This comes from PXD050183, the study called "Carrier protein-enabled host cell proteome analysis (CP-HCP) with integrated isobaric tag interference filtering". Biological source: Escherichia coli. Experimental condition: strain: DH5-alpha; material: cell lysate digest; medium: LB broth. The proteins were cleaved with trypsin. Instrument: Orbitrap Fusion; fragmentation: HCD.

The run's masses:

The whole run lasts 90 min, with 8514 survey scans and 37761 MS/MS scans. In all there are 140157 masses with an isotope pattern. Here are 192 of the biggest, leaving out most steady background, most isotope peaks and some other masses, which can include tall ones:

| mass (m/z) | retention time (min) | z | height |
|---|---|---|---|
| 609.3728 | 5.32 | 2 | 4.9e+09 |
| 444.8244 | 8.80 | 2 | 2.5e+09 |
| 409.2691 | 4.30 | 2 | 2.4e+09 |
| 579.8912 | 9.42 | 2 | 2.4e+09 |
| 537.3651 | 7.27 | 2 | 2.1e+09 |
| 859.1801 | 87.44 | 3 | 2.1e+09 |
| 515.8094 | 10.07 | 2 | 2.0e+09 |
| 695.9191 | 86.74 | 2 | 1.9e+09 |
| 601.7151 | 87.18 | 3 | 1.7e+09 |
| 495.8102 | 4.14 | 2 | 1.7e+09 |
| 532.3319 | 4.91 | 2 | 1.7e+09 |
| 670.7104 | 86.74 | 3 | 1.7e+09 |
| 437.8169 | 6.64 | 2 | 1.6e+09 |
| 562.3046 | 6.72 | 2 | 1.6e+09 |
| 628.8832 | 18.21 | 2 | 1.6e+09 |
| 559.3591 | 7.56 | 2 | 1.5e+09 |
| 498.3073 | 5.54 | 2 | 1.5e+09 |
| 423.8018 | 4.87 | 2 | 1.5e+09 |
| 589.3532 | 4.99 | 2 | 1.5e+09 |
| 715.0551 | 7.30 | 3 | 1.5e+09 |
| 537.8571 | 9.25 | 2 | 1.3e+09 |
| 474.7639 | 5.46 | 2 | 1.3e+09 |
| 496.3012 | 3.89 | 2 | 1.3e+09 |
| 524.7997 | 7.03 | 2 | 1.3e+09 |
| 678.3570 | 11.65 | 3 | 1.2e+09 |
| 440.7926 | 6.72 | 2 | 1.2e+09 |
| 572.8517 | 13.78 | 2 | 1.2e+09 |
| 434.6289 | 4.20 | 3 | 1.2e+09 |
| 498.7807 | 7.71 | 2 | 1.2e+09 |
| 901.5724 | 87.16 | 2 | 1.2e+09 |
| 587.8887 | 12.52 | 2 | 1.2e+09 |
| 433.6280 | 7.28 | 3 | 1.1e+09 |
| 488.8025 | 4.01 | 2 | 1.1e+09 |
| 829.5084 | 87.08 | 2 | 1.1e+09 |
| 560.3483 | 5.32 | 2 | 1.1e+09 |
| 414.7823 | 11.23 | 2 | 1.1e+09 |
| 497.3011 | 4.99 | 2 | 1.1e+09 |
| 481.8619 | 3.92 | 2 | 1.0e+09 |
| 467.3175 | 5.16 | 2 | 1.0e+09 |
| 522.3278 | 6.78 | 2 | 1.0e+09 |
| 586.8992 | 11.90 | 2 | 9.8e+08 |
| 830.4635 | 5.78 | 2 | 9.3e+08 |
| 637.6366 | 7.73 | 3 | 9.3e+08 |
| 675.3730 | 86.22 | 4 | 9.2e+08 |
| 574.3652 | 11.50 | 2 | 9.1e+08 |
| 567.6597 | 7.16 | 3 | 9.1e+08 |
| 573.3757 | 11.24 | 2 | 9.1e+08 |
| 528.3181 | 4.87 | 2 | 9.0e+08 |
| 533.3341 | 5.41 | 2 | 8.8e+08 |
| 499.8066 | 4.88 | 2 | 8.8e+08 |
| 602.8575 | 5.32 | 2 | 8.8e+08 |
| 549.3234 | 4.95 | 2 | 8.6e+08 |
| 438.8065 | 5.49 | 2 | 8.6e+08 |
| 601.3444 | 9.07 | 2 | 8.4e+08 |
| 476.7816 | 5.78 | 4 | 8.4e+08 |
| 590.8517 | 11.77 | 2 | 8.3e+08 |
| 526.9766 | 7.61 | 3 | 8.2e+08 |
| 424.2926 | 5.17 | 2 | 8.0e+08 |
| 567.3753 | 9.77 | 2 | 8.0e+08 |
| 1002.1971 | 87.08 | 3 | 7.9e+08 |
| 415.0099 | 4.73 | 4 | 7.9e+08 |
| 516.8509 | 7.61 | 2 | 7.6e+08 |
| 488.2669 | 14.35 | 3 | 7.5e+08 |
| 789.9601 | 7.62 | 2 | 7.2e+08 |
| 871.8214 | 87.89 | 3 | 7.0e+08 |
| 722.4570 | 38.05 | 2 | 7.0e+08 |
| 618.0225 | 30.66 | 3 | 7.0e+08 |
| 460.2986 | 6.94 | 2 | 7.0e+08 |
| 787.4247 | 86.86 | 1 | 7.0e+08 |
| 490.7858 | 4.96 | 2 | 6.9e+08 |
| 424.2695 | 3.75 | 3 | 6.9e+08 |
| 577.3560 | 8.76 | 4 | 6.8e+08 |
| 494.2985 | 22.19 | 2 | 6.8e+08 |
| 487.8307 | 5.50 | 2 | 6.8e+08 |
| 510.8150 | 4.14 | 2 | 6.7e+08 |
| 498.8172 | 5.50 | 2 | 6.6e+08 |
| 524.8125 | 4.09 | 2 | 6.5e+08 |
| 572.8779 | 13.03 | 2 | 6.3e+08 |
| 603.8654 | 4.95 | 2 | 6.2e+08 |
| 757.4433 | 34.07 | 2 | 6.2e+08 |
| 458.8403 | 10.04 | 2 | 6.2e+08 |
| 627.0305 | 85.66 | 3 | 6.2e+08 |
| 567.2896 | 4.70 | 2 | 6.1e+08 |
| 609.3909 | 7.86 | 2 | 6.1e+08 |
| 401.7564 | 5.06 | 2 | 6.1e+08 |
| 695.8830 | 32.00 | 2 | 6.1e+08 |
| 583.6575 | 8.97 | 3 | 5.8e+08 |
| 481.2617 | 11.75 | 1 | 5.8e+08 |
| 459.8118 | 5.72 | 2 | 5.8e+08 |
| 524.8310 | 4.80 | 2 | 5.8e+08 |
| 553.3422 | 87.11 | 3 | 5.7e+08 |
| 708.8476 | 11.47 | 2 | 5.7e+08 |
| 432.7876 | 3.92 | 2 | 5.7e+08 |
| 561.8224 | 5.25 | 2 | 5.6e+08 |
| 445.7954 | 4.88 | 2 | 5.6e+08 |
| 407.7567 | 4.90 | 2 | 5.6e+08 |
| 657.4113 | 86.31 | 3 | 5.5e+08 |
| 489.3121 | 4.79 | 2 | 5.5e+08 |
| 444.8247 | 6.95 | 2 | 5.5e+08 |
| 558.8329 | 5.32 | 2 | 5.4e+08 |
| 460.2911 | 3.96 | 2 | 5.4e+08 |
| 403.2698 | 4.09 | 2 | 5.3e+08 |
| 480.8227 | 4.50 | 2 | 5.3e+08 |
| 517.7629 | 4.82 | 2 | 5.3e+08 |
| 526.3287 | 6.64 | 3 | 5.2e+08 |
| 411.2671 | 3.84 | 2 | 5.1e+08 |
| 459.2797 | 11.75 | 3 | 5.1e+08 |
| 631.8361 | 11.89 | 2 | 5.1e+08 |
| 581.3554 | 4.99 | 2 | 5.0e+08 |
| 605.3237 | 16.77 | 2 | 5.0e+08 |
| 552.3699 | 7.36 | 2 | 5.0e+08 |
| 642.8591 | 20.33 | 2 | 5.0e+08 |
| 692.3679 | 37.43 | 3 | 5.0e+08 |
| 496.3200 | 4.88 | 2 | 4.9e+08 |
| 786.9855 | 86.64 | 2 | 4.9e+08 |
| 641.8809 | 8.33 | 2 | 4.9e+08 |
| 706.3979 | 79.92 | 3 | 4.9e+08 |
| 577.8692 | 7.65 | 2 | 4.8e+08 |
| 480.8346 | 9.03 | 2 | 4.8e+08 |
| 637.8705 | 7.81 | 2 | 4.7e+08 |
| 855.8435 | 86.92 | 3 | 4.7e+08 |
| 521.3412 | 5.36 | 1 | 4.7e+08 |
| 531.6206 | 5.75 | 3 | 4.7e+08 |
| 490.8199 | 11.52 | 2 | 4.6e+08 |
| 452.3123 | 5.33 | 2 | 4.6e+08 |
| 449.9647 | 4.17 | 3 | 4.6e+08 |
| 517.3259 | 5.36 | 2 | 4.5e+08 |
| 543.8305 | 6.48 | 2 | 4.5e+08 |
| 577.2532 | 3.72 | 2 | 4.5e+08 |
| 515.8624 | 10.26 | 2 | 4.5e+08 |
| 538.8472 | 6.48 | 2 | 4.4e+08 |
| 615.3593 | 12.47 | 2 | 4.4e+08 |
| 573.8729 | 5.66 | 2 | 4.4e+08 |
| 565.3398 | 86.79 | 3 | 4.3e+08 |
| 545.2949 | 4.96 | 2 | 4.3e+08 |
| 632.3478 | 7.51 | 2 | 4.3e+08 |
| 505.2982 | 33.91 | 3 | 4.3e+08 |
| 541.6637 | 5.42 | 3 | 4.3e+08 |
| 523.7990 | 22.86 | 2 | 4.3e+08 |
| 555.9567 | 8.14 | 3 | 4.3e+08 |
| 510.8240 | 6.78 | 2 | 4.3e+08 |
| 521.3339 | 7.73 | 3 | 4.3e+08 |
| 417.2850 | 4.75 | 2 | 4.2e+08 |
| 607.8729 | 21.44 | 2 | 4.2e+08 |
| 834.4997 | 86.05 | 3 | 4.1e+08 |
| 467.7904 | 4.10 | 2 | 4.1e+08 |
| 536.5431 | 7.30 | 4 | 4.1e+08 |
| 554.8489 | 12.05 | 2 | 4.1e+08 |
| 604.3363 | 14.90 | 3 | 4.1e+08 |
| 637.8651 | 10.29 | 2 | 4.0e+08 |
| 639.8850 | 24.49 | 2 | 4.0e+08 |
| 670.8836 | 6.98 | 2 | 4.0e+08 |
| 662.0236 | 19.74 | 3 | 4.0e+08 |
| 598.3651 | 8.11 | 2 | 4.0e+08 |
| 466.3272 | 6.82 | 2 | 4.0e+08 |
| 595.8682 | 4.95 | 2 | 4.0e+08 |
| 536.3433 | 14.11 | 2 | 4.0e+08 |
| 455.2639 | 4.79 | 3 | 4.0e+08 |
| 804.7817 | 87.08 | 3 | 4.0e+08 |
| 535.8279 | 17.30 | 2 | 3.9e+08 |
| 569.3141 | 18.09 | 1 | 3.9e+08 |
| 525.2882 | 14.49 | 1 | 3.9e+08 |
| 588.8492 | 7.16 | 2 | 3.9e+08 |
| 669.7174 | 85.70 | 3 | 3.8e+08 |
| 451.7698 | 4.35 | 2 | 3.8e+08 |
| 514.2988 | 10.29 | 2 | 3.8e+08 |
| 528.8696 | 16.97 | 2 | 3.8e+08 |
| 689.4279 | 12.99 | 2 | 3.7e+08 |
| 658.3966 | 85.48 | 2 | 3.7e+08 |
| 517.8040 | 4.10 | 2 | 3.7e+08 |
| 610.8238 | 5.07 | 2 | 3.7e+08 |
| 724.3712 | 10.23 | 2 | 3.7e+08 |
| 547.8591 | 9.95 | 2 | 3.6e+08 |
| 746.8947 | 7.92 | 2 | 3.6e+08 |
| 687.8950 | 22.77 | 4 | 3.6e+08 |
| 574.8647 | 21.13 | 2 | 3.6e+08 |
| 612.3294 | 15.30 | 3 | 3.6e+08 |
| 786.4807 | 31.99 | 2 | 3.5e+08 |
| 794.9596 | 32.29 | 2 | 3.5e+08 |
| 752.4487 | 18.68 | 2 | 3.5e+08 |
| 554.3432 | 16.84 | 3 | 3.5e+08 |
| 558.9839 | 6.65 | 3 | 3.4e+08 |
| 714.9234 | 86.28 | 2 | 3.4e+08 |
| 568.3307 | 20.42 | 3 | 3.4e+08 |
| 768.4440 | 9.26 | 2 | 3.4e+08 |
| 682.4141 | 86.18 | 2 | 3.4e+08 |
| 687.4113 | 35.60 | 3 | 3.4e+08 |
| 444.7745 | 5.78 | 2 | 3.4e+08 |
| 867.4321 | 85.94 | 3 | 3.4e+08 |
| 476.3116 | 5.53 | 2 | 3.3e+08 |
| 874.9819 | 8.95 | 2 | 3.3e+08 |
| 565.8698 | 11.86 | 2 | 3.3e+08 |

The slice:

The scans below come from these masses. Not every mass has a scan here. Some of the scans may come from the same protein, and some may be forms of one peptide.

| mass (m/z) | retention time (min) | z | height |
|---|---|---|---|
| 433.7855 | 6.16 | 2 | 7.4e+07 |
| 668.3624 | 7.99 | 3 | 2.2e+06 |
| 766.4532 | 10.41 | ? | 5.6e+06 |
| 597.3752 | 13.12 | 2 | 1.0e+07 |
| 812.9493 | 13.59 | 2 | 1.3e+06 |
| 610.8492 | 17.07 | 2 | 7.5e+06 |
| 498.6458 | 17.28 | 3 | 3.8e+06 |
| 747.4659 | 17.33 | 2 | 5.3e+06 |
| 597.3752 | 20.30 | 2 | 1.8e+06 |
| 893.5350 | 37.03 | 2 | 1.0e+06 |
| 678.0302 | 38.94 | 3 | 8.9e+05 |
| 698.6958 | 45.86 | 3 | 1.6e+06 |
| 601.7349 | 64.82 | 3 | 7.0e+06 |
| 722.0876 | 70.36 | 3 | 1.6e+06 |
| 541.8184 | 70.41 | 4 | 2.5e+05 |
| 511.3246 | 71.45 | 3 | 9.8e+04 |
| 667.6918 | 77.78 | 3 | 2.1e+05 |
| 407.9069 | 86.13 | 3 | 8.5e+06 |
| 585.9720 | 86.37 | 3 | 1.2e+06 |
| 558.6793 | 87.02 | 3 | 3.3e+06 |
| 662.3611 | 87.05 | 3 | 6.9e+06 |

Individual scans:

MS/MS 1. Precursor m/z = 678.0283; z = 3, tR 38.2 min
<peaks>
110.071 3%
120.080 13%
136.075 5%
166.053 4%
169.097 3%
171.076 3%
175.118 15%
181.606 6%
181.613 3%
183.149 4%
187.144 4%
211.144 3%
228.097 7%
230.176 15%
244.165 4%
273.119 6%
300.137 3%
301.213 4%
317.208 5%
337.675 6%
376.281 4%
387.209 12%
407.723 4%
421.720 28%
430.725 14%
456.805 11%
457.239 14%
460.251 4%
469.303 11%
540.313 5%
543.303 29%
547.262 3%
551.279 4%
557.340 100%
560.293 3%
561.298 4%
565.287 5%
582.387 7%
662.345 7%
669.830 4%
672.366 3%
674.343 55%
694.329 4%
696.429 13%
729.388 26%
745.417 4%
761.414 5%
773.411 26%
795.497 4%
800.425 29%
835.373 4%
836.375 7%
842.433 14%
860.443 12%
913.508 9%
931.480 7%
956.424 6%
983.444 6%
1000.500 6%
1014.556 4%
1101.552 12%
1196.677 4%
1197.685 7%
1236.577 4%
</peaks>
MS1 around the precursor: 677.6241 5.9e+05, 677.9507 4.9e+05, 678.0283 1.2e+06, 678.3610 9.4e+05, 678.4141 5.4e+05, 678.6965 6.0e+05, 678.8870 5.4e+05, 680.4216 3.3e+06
Hits:
1) [+229.1629]-SPEMVSASTLAGDPITAR - 0.99
Fragment assignments:
  175.118 y1
  183.149 internal PI-CO
  211.144 internal PI
  540.313 y5-NH3
  557.340 y5
  672.366 y6
  674.343 b4
  729.388 y7
  773.411 b5
  800.425 y8
  842.433 b6-H2O
  860.443 b6
  913.508 y9
  931.480 b7
  1000.500 b8-H2O
  1014.556 y10
  1101.552 b9-H2O

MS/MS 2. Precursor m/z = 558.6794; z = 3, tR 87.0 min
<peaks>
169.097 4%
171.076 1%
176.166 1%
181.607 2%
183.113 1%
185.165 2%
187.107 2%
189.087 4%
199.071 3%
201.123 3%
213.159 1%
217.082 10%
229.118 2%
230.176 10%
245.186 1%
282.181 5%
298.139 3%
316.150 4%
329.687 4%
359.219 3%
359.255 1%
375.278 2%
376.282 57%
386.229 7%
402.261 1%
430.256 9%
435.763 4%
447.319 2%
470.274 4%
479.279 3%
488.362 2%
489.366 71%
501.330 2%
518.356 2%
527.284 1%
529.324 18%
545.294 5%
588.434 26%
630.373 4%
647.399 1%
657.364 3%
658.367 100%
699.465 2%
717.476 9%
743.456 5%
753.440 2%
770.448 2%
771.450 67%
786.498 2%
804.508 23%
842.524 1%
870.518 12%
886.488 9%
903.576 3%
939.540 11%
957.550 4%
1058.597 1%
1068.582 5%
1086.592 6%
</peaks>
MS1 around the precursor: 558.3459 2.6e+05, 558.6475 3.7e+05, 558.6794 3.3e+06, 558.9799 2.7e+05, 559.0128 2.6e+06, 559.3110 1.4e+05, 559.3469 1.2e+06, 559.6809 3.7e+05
Hits:
1) [+229.1629]-EAVEIVSEVLK[+229.1629] - 0.99
Fragment assignments:
  169.097 internal VS-H2O
  187.107 internal VS
  189.087 internal SE-CO
  199.071 internal SE-H2O
  201.123 internal VE-CO
  217.082 internal SE
  229.118 internal VE
  245.186 y2^2+
  359.219 b1
  359.255 y1-NH3
  376.282 y1
  402.261 a2
  430.256 b2
  489.366 y2
  501.330 a3
  529.324 b3
  588.434 y3
  630.373 a4
  658.367 b4
  699.465 y4-H2O
  717.476 y4
  743.456 a5
  753.440 b5-H2O
  771.450 b5
  786.498 y5-H2O
  804.508 y5
  842.524 a6
  870.518 b6
  903.576 y6
  939.540 b7-H2O
  957.550 b7
  1058.597 a8
  1068.582 b8-H2O
  1086.592 b8

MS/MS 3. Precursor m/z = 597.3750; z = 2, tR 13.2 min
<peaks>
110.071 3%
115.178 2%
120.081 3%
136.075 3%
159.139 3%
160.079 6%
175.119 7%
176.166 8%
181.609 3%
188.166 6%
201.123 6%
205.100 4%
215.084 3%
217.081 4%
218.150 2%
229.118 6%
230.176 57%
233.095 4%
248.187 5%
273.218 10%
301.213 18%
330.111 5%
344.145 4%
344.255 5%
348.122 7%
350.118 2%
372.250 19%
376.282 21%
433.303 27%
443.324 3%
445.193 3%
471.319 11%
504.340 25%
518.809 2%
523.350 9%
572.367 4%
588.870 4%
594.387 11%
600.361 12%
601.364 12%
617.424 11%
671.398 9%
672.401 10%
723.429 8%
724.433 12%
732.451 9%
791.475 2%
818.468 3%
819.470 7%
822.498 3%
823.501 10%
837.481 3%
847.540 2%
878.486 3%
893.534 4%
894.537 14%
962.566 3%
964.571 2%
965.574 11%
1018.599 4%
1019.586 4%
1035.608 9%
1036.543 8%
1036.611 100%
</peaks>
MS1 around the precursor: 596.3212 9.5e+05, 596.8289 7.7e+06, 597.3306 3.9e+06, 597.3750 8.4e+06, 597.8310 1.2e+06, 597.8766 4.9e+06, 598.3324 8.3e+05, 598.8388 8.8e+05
Hits:
1) [+229.1629]-AAVEAFK[+229.1629] - 0.99
Fragment assignments:
  120.081 imm. F
  273.218 a1
  301.213 b1
  344.255 a2
  372.250 b2
  376.282 y1
  443.324 a3
  471.319 b3
  523.350 y2
  572.367 a4
  588.870 prec-NH3^2+
  594.387 y3
  600.361 b4
  671.398 b5
  723.429 y4
  818.468 b6
  822.498 y5
  893.534 y6

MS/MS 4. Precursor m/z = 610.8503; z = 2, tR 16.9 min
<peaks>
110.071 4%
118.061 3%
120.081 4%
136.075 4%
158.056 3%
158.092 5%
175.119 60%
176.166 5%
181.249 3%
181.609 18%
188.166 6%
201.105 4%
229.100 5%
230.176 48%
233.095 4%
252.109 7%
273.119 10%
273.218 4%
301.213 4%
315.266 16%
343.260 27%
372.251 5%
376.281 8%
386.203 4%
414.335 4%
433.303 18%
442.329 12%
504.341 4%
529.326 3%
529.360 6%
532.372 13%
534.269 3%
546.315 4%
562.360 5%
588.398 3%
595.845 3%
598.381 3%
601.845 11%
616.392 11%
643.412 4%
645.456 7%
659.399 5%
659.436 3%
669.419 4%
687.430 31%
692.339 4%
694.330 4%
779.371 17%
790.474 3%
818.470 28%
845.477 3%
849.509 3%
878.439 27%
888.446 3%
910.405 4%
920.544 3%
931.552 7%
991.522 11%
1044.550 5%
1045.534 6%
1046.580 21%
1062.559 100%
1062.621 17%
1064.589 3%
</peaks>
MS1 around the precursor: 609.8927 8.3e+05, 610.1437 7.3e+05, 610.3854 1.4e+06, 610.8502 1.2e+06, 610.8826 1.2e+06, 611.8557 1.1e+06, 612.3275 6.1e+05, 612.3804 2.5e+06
Hits:
1) [+229.1629]-LVSSAMIDR - 0.99
Fragment assignments:
  158.092 y1-NH3
  175.119 y1
  273.119 y2-NH3
  315.266 a1
  343.260 b1
  386.203 y3-NH3
  414.335 a2
  442.329 b2
  529.360 b3
  534.269 y4
  588.398 a4
  598.381 b4-H2O
  601.845 prec-H2O^2+
  616.392 b4
  659.436 a5
  669.419 b5-H2O
  687.430 b5
  692.339 y6
  779.371 y7
  790.474 a6
  818.470 b6
  878.439 y8
  931.552 b7
  1046.580 b8

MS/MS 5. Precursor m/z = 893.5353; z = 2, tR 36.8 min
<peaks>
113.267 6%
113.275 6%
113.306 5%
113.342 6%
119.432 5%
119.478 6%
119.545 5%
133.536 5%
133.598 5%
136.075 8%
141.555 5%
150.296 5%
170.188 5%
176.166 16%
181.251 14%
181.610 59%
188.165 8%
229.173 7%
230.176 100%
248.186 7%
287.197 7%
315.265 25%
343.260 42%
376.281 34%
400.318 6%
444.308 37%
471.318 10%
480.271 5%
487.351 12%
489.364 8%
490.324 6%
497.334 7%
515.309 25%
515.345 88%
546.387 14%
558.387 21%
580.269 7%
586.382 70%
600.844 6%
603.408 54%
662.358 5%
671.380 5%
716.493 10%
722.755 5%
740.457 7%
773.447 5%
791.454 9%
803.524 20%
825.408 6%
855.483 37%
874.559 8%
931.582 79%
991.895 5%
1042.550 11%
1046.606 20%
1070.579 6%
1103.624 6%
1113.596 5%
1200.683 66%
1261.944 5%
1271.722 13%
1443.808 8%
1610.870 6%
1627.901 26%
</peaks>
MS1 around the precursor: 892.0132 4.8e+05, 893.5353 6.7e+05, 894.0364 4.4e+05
Hits:
1) [+229.1629]-LTAAPGN[+0.9840]GASIGGLK[+229.1629] - 0.99
Fragment assignments:
  315.265 a1
  343.260 b1
  376.281 y1
  444.308 b2
  487.351 a3
  489.364 y2
  497.334 b3-H2O
  515.345 b3
  546.387 y3
  558.387 a4
  586.382 b4
  600.844 y11^2+
  603.408 y4
  716.493 y5
  740.457 b6
  803.524 y6
  855.483 b7
  874.559 y7
  931.582 y8
  1046.606 y9
  1070.579 b10
  1103.624 y10
  1200.683 y11
  1271.722 y12
  1443.808 y14

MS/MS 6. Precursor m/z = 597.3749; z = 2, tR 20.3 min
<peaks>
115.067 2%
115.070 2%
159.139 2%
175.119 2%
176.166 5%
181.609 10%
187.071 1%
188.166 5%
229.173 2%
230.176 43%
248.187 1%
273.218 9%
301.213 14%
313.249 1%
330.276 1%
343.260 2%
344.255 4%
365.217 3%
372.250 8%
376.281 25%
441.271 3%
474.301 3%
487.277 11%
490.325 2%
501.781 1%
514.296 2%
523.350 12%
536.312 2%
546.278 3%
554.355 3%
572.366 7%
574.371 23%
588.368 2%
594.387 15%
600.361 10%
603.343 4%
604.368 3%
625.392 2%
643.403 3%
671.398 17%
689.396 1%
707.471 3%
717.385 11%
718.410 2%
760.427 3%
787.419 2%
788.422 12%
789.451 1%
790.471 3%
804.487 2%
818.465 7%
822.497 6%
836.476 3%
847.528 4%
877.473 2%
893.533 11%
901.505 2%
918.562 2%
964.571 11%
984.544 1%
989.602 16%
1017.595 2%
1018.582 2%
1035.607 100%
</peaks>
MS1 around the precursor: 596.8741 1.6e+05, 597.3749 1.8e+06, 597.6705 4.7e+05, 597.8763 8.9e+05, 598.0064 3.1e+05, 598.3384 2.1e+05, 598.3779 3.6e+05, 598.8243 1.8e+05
Same precursor as scan 3, but 7 min later. Shared peaks include scan 3's b4, b5, b6, y1, y2, y3, y5 and y6.
Hits:
1) [+229.1629]-AAVEAFK[+229.1629] - 0.90
Fragment assignments:
  273.218 a1
  301.213 b1
  344.255 a2
  372.250 b2
  376.281 y1
  523.350 y2
  572.366 a4
  588.368 prec-H2O^2+
  594.387 y3
  600.361 b4
  643.403 a5
  671.398 b5
  790.471 a6
  804.487 y5-H2O
  818.465 b6
  822.497 y5
  893.533 y6

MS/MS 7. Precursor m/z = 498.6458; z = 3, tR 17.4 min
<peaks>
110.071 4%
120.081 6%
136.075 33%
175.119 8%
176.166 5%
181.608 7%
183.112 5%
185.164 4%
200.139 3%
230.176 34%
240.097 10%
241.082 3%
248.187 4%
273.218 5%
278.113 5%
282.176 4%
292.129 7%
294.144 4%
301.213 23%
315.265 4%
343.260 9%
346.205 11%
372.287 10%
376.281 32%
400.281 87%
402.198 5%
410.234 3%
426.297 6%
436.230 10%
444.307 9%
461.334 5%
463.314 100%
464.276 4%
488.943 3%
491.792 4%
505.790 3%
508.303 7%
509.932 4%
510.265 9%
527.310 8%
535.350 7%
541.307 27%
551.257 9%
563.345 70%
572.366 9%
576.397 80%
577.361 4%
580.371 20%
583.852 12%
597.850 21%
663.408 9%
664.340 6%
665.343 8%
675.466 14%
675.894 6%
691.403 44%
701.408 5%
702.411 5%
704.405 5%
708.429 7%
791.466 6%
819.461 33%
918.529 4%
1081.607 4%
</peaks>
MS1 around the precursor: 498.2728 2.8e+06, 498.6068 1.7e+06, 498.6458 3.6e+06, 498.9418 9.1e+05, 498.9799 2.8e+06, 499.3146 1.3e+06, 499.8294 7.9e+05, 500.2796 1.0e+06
Hits:
1) [+229.1629]-AVYQQVISK[+229.1629] - 0.99
Fragment assignments:
  136.075 imm. Y
  273.218 a1
  301.213 b1
  372.287 a2
  376.281 y1
  400.281 b2
  463.314 y2
  535.350 a3
  563.345 b3
  576.397 y3
  663.408 a4
  675.466 y4
  691.403 b4
  791.466 a5
  819.461 b5
  918.529 b6

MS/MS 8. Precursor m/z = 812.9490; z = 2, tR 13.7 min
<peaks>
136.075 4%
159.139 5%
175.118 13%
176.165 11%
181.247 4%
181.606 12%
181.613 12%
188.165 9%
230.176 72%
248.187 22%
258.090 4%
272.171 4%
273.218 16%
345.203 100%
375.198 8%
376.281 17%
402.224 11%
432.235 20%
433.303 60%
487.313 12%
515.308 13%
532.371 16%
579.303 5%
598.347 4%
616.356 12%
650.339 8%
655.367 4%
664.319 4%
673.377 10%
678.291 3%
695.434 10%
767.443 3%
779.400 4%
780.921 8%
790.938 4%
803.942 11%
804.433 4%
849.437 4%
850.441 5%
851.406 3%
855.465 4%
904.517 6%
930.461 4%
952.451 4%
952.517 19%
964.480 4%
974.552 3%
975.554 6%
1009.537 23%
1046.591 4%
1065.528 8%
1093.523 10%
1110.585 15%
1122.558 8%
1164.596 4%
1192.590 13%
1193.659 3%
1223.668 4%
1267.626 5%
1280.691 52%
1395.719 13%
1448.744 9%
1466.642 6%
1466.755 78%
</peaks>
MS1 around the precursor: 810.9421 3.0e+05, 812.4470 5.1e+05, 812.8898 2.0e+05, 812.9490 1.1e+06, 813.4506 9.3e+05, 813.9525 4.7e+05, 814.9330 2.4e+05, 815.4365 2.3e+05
Hits:
1) [+229.1629]-N[+0.9840]GITGPC[+57.0215]YVGK[+229.1629] - 0.99
Fragment assignments:
  136.075 imm. Y
  258.090 internal PC[+57.0215]
  345.203 b1
  376.281 y1
  402.224 b2
  433.303 y2
  487.313 a3
  515.308 b3
  532.371 y3
  598.347 b4-H2O
  616.356 b4
  655.367 b5-H2O
  673.377 b5
  695.434 y4
  803.942 prec-H2O^2+
  804.433 prec-NH3^2+
  855.465 y5
  930.461 b7
  952.517 y6
  1009.537 y7
  1065.528 a8
  1093.523 b8
  1110.585 y8
  1164.596 a9
  1192.590 b9
  1223.668 y9
  1280.691 y10

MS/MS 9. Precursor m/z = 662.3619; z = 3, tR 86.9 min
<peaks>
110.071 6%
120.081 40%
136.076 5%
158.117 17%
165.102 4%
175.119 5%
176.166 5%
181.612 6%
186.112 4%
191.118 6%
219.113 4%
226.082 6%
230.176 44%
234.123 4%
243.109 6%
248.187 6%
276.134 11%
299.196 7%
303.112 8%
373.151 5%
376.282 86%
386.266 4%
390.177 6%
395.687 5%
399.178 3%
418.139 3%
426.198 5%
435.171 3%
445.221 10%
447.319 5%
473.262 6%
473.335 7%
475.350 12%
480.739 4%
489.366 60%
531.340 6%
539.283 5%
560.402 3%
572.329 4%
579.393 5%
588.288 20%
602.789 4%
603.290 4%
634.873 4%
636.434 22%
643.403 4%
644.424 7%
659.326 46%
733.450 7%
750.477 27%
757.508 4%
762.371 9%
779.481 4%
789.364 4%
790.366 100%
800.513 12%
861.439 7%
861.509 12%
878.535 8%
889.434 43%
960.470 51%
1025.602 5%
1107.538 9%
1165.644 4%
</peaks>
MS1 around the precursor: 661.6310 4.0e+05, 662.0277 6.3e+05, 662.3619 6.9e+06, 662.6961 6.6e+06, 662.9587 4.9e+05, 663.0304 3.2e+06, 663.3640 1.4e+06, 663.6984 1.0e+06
Hits:
1) [+229.1629]-QDDAMVAFQNFIK[+229.1629] - 0.99
Fragment assignments:
  120.081 imm. F
  191.118 internal AF-CO
  219.113 internal AF
  243.109 internal QN
  276.134 internal FQ
  376.282 y1
  473.262 b2
  489.366 y2
  588.288 b3
  636.434 y3
  659.326 b4
  733.450 y4-NH3
  750.477 y4
  762.371 a5
  790.366 b5
  861.439 a6
  861.509 y5-NH3
  878.535 y5
  889.434 b6
  960.470 b7
  1025.602 y6
  1107.538 b8

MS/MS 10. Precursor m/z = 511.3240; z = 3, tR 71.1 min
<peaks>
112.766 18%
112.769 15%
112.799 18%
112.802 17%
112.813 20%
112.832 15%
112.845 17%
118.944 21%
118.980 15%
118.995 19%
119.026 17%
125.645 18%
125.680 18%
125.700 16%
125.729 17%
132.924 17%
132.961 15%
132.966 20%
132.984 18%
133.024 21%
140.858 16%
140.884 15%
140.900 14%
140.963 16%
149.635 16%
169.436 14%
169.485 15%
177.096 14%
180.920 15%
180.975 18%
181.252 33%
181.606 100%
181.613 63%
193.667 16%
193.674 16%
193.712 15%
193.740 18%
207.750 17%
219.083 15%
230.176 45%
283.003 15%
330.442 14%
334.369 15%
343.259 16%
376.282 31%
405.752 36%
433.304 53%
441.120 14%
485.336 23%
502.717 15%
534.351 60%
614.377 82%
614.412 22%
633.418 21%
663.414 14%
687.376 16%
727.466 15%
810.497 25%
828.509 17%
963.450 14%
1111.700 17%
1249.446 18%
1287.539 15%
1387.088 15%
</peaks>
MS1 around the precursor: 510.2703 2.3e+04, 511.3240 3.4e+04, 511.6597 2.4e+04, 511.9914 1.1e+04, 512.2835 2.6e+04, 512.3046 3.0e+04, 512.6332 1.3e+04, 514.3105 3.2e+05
Hits:
1) [+229.1629]-LAAEITAVTGK[+229.1629] - 0.99
Fragment assignments:
  343.259 b1
  376.282 y1
  433.304 y2
  485.336 b3
  534.351 y3
  614.377 b4
  633.418 y4
  727.466 b5
  810.497 b6-H2O
  828.509 b6

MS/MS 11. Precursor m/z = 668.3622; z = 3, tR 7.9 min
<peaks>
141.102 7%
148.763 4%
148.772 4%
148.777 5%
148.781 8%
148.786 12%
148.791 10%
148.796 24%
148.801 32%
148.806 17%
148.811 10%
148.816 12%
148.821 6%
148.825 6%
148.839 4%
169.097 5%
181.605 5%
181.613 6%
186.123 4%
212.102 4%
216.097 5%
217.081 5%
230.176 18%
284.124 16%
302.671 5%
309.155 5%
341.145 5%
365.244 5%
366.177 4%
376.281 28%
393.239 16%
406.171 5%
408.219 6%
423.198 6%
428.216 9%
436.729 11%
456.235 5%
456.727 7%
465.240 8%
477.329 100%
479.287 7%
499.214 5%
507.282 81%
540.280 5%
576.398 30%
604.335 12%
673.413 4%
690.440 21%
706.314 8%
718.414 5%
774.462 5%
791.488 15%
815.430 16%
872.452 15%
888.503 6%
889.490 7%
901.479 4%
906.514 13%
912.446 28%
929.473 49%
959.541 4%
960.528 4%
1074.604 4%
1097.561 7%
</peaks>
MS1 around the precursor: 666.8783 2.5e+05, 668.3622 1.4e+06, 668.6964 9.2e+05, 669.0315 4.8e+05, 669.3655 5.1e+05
Hits:
1) [+229.1629]-YNPPNGGPADTNVTK[+229.1629] - 0.99
Fragment assignments:
  141.102 internal PA-CO
  169.097 internal PA
  212.102 internal NP
  216.097 internal TN
  217.081 internal DT
  284.124 internal PAD
  309.155 internal NPP
  341.145 internal GPAD
  365.244 a1
  376.281 y1
  393.239 b1
  477.329 y2
  479.287 a2
  499.214 internal PADTN
  507.282 b2
  576.398 y3
  604.335 b3
  673.413 y4-NH3
  690.440 y4
  774.462 y5-NH3
  791.488 y5
  815.430 b5
  872.452 b6
  888.503 y6-H2O
  889.490 y6-NH3
  901.479 a7
  906.514 y6
  912.446 b7-NH3
  929.473 b7
  959.541 y7-H2O
  960.528 y7-NH3
  1074.604 y8
  1097.561 b9

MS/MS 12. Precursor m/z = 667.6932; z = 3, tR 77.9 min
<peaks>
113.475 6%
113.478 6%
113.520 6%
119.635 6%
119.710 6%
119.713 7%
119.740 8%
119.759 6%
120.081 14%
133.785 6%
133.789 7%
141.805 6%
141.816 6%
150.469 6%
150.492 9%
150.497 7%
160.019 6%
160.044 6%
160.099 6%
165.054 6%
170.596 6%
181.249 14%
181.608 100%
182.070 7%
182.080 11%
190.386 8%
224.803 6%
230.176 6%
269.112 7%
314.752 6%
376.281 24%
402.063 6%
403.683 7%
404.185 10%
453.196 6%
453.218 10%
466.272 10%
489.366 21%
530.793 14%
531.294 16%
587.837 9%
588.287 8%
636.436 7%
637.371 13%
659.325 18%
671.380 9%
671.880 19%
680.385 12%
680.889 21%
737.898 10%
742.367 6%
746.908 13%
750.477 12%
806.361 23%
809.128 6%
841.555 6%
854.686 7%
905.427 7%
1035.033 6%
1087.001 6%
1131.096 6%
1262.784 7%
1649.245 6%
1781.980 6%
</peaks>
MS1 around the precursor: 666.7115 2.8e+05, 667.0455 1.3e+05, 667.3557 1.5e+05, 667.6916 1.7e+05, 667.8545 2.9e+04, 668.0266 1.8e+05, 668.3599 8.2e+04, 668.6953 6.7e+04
Compared with scan 9, this peptide measures about 15.99 Da heavier. Shared peaks include that scan's b3, b4, y1, y2, y3 and y4. Moved by the same mass: scan 9's b5 to 806.361, b6 to 905.427.
Hits:
1) [+229.1629]-QDDAM[+15.9949]VAFQNFIK[+229.1629] - 0.99
Fragment assignments:
  120.081 imm. F
  376.281 y1
  489.366 y2
  588.287 b3
  636.436 y3
  659.325 b4
  671.880 y9^2+
  742.367 b5-CH4SO
  750.477 y4
  806.361 b5
  905.427 b6

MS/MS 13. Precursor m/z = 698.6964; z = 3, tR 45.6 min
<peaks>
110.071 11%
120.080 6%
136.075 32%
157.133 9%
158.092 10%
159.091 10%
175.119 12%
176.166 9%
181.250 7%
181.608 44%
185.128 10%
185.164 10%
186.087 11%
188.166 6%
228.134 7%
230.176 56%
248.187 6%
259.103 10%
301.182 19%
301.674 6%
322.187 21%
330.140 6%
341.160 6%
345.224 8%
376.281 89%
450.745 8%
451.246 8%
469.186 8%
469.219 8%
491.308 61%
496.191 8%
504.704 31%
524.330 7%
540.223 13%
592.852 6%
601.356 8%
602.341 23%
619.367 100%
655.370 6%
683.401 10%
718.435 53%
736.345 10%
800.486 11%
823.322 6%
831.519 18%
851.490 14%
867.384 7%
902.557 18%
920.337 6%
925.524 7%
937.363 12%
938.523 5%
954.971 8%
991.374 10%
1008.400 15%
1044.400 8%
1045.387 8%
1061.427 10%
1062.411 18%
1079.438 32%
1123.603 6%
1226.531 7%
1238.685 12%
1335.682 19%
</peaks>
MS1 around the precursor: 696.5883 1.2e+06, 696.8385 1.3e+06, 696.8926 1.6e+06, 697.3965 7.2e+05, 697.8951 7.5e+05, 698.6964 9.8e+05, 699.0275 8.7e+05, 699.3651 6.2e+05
Hits:
1) SGNANTDYNAAIALVQDK[+229.1629] - 0.99
Fragment assignments:
  136.075 imm. Y
  157.133 internal AI-CO
  158.092 internal NA-CO
  185.128 internal AI
  186.087 internal NA
  228.134 internal VQ
  259.103 b3
  301.182 y3-H2O^2+
  301.674 y3-NH3^2+
  330.140 b4
  376.281 y1
  491.308 y2
  601.356 y3-H2O
  602.341 y3-NH3
  619.367 y3
  718.435 y4
  823.322 b8
  831.519 y5
  902.557 y6
  920.337 b9-NH3
  937.363 b9
  991.374 b10-NH3
  1008.400 b10
  1061.427 b11-H2O
  1062.411 b11-NH3
  1079.438 b11

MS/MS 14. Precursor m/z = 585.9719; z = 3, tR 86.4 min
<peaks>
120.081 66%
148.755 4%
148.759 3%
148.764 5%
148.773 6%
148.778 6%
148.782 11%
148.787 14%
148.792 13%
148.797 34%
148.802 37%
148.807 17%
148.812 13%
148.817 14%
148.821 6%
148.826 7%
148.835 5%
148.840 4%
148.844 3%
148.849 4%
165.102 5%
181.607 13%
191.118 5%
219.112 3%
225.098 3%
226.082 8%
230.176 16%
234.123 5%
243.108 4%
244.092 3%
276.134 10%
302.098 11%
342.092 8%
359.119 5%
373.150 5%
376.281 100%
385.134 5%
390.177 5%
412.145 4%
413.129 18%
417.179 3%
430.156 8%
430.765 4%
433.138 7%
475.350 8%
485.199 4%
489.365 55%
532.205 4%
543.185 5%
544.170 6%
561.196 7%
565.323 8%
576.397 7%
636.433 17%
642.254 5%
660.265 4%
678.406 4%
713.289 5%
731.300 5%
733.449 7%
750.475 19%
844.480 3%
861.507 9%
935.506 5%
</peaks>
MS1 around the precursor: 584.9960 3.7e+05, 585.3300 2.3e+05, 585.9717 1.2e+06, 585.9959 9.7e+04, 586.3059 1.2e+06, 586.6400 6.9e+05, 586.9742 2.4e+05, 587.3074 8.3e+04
Relative to scan 9, this peptide measures about 229.17 Da lighter. The peaks in common include scan 9's y3 and y4. Moved by the same mass: scan 9's b2 to 244.092, b3 to 359.119, b4 to 430.156, b5 to 561.196, b6 to 660.265.
Hits:
1) QDDAMVAFQNFIK[+229.1629] - 0.99
Fragment assignments:
  120.081 imm. F
  191.118 internal AF-CO
  219.112 internal AF
  226.082 b2-H2O
  243.108 internal QN
  244.092 b2
  276.134 internal FQ
  302.098 internal DDA
  342.092 b3-NH3
  359.119 b3
  390.177 internal FQN
  412.145 b4-H2O
  413.129 b4-NH3
  417.179 internal DAMV
  430.156 b4
  433.138 internal DDAM
  543.185 b5-H2O
  544.170 b5-NH3
  561.196 b5
  636.433 y3
  642.254 b6-H2O
  660.265 b6
  713.289 b7-H2O
  731.300 b7
  733.449 y4-NH3
  750.475 y4
  861.507 y5-NH3

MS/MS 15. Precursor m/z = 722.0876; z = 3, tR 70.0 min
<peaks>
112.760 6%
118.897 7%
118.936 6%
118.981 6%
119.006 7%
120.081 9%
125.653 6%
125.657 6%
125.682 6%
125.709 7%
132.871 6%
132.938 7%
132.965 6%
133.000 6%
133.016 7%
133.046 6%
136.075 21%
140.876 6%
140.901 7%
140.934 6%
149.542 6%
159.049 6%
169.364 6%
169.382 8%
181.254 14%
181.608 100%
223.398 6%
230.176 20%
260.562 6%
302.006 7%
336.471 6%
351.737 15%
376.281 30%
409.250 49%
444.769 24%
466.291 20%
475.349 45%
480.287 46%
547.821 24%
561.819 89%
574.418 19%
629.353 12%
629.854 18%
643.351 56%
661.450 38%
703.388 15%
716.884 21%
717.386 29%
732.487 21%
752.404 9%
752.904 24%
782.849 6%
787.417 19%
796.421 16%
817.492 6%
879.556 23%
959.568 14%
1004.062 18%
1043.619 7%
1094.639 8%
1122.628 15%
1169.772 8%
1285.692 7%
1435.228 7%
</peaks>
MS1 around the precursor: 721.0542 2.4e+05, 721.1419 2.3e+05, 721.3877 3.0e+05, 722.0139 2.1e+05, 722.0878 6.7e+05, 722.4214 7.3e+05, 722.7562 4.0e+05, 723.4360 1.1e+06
Hits:
1) [+229.1629]-K[+229.1629]DDAAYYFASVVK[+229.1629] - 0.99
Fragment assignments:
  120.081 imm. F
  136.075 imm. Y
  351.737 b2^2+
  376.281 y1
  409.250 b3^2+
  444.769 b4^2+
  475.349 y2
  480.287 b5^2+
  561.819 b6^2+
  574.418 y3
  629.854 y9-H2O^2+
  643.351 b7^2+
  661.450 y4
  716.884 b8^2+
  717.386 b8^2+ isotope
  732.487 y5
  752.404 b9^2+
  787.417 b10-NH3^2+
  817.492 b3
  879.556 y6
  959.568 b5
  1094.639 a6
  1122.628 b6
  1285.692 b7

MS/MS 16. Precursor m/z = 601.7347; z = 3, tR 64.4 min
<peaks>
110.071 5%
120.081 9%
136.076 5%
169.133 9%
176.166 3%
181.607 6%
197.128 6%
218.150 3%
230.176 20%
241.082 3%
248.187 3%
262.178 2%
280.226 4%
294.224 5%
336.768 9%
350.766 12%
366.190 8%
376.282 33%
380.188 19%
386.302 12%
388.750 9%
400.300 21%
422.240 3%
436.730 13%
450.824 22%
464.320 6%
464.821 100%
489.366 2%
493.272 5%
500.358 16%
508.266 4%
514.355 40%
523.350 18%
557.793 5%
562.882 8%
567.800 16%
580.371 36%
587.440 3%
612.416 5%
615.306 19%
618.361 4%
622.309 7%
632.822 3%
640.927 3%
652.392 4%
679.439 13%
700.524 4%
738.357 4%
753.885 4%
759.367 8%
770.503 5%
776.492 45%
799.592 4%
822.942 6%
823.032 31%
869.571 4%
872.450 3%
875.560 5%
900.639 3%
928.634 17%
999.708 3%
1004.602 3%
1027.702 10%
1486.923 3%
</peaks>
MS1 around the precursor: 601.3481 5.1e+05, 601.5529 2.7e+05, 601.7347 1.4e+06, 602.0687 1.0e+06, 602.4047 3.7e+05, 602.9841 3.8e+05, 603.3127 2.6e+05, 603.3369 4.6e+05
Hits:
1) [+229.1629]-K[+229.1629]LVEVPVGFK[+229.1629] - 0.99
Fragment assignments:
  120.081 imm. F
  262.178 y2^2+
  294.224 b1^2+
  350.766 b2^2+
  376.282 y1
  388.750 y5^2+
  400.300 b3^2+
  464.821 b4^2+
  514.355 b5^2+
  523.350 y2
  562.882 b6^2+
  580.371 y3
  587.440 b1
  612.416 b7^2+
  640.927 b8^2+
  679.439 y4
  700.524 b2
  776.492 y5
  799.592 b3
  875.560 y6
  900.639 a4
  928.634 b4
  999.708 a5
  1004.602 y7
  1027.702 b5

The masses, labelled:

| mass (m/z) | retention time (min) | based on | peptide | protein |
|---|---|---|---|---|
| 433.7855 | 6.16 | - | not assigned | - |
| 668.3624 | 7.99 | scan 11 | [+229.1629]-YNPPNGGPADTNVTK[+229.1629] | pgm |
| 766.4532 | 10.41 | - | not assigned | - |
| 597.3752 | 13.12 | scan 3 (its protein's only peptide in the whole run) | [+229.1629]-AAVEAFK[+229.1629] | rraB (rests on one peptide) |
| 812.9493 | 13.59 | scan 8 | [+229.1629]-N[+0.9840]GITGPC[+57.0215]YVGK[+229.1629] | pgm |
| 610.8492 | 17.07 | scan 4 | [+229.1629]-LVSSAMIDR | pgm |
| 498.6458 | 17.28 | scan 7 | [+229.1629]-AVYQQVISK[+229.1629] | cpoB |
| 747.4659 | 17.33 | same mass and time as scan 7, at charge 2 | [+229.1629]-AVYQQVISK[+229.1629] | cpoB |
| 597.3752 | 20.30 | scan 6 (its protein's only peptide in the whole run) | [+229.1629]-AAVEAFK[+229.1629] | rraB (rests on one peptide) |
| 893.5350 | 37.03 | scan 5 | [+229.1629]-LTAAPGN[+0.9840]GASIGGLK[+229.1629] | pgm |
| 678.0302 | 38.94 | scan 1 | [+229.1629]-SPEMVSASTLAGDPITAR | pgm |
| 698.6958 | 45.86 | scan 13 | SGNANTDYNAAIALVQDK[+229.1629] | cpoB |
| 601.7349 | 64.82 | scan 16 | [+229.1629]-K[+229.1629]LVEVPVGFK[+229.1629] | pgm |
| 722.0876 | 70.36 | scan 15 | [+229.1629]-K[+229.1629]DDAAYYFASVVK[+229.1629] | cpoB |
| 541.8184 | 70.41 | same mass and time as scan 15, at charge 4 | [+229.1629]-K[+229.1629]DDAAYYFASVVK[+229.1629] | cpoB |
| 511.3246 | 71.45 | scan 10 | [+229.1629]-LAAEITAVTGK[+229.1629] | pgm |
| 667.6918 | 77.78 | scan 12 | [+229.1629]-QDDAM[+15.9949]VAFQNFIK[+229.1629] | cpoB |
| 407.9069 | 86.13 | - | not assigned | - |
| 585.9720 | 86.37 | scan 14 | QDDAMVAFQNFIK[+229.1629] | cpoB |
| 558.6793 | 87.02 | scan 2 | [+229.1629]-EAVEIVSEVLK[+229.1629] | pgm |
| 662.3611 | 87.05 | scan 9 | [+229.1629]-QDDAMVAFQNFIK[+229.1629] | cpoB |

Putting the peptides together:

- Scans 1, 2, 4, 5, 8, 10, 11 and 16: 8 peptides of Phosphoglucomutase (pgm, P36938). These scans cover residues 75-85, 157-171, 349-357, 365-374, 417-427, 464-496 and 534-544 of its 546 residues.
- Scans 7, 9, 12, 13, 14 and 15: 4 peptides of Cell division coordinator CpoB (cpoB, P45955). These scans cover residues 139-156, 159-171, 196-208 and 238-246 of its 263 residues.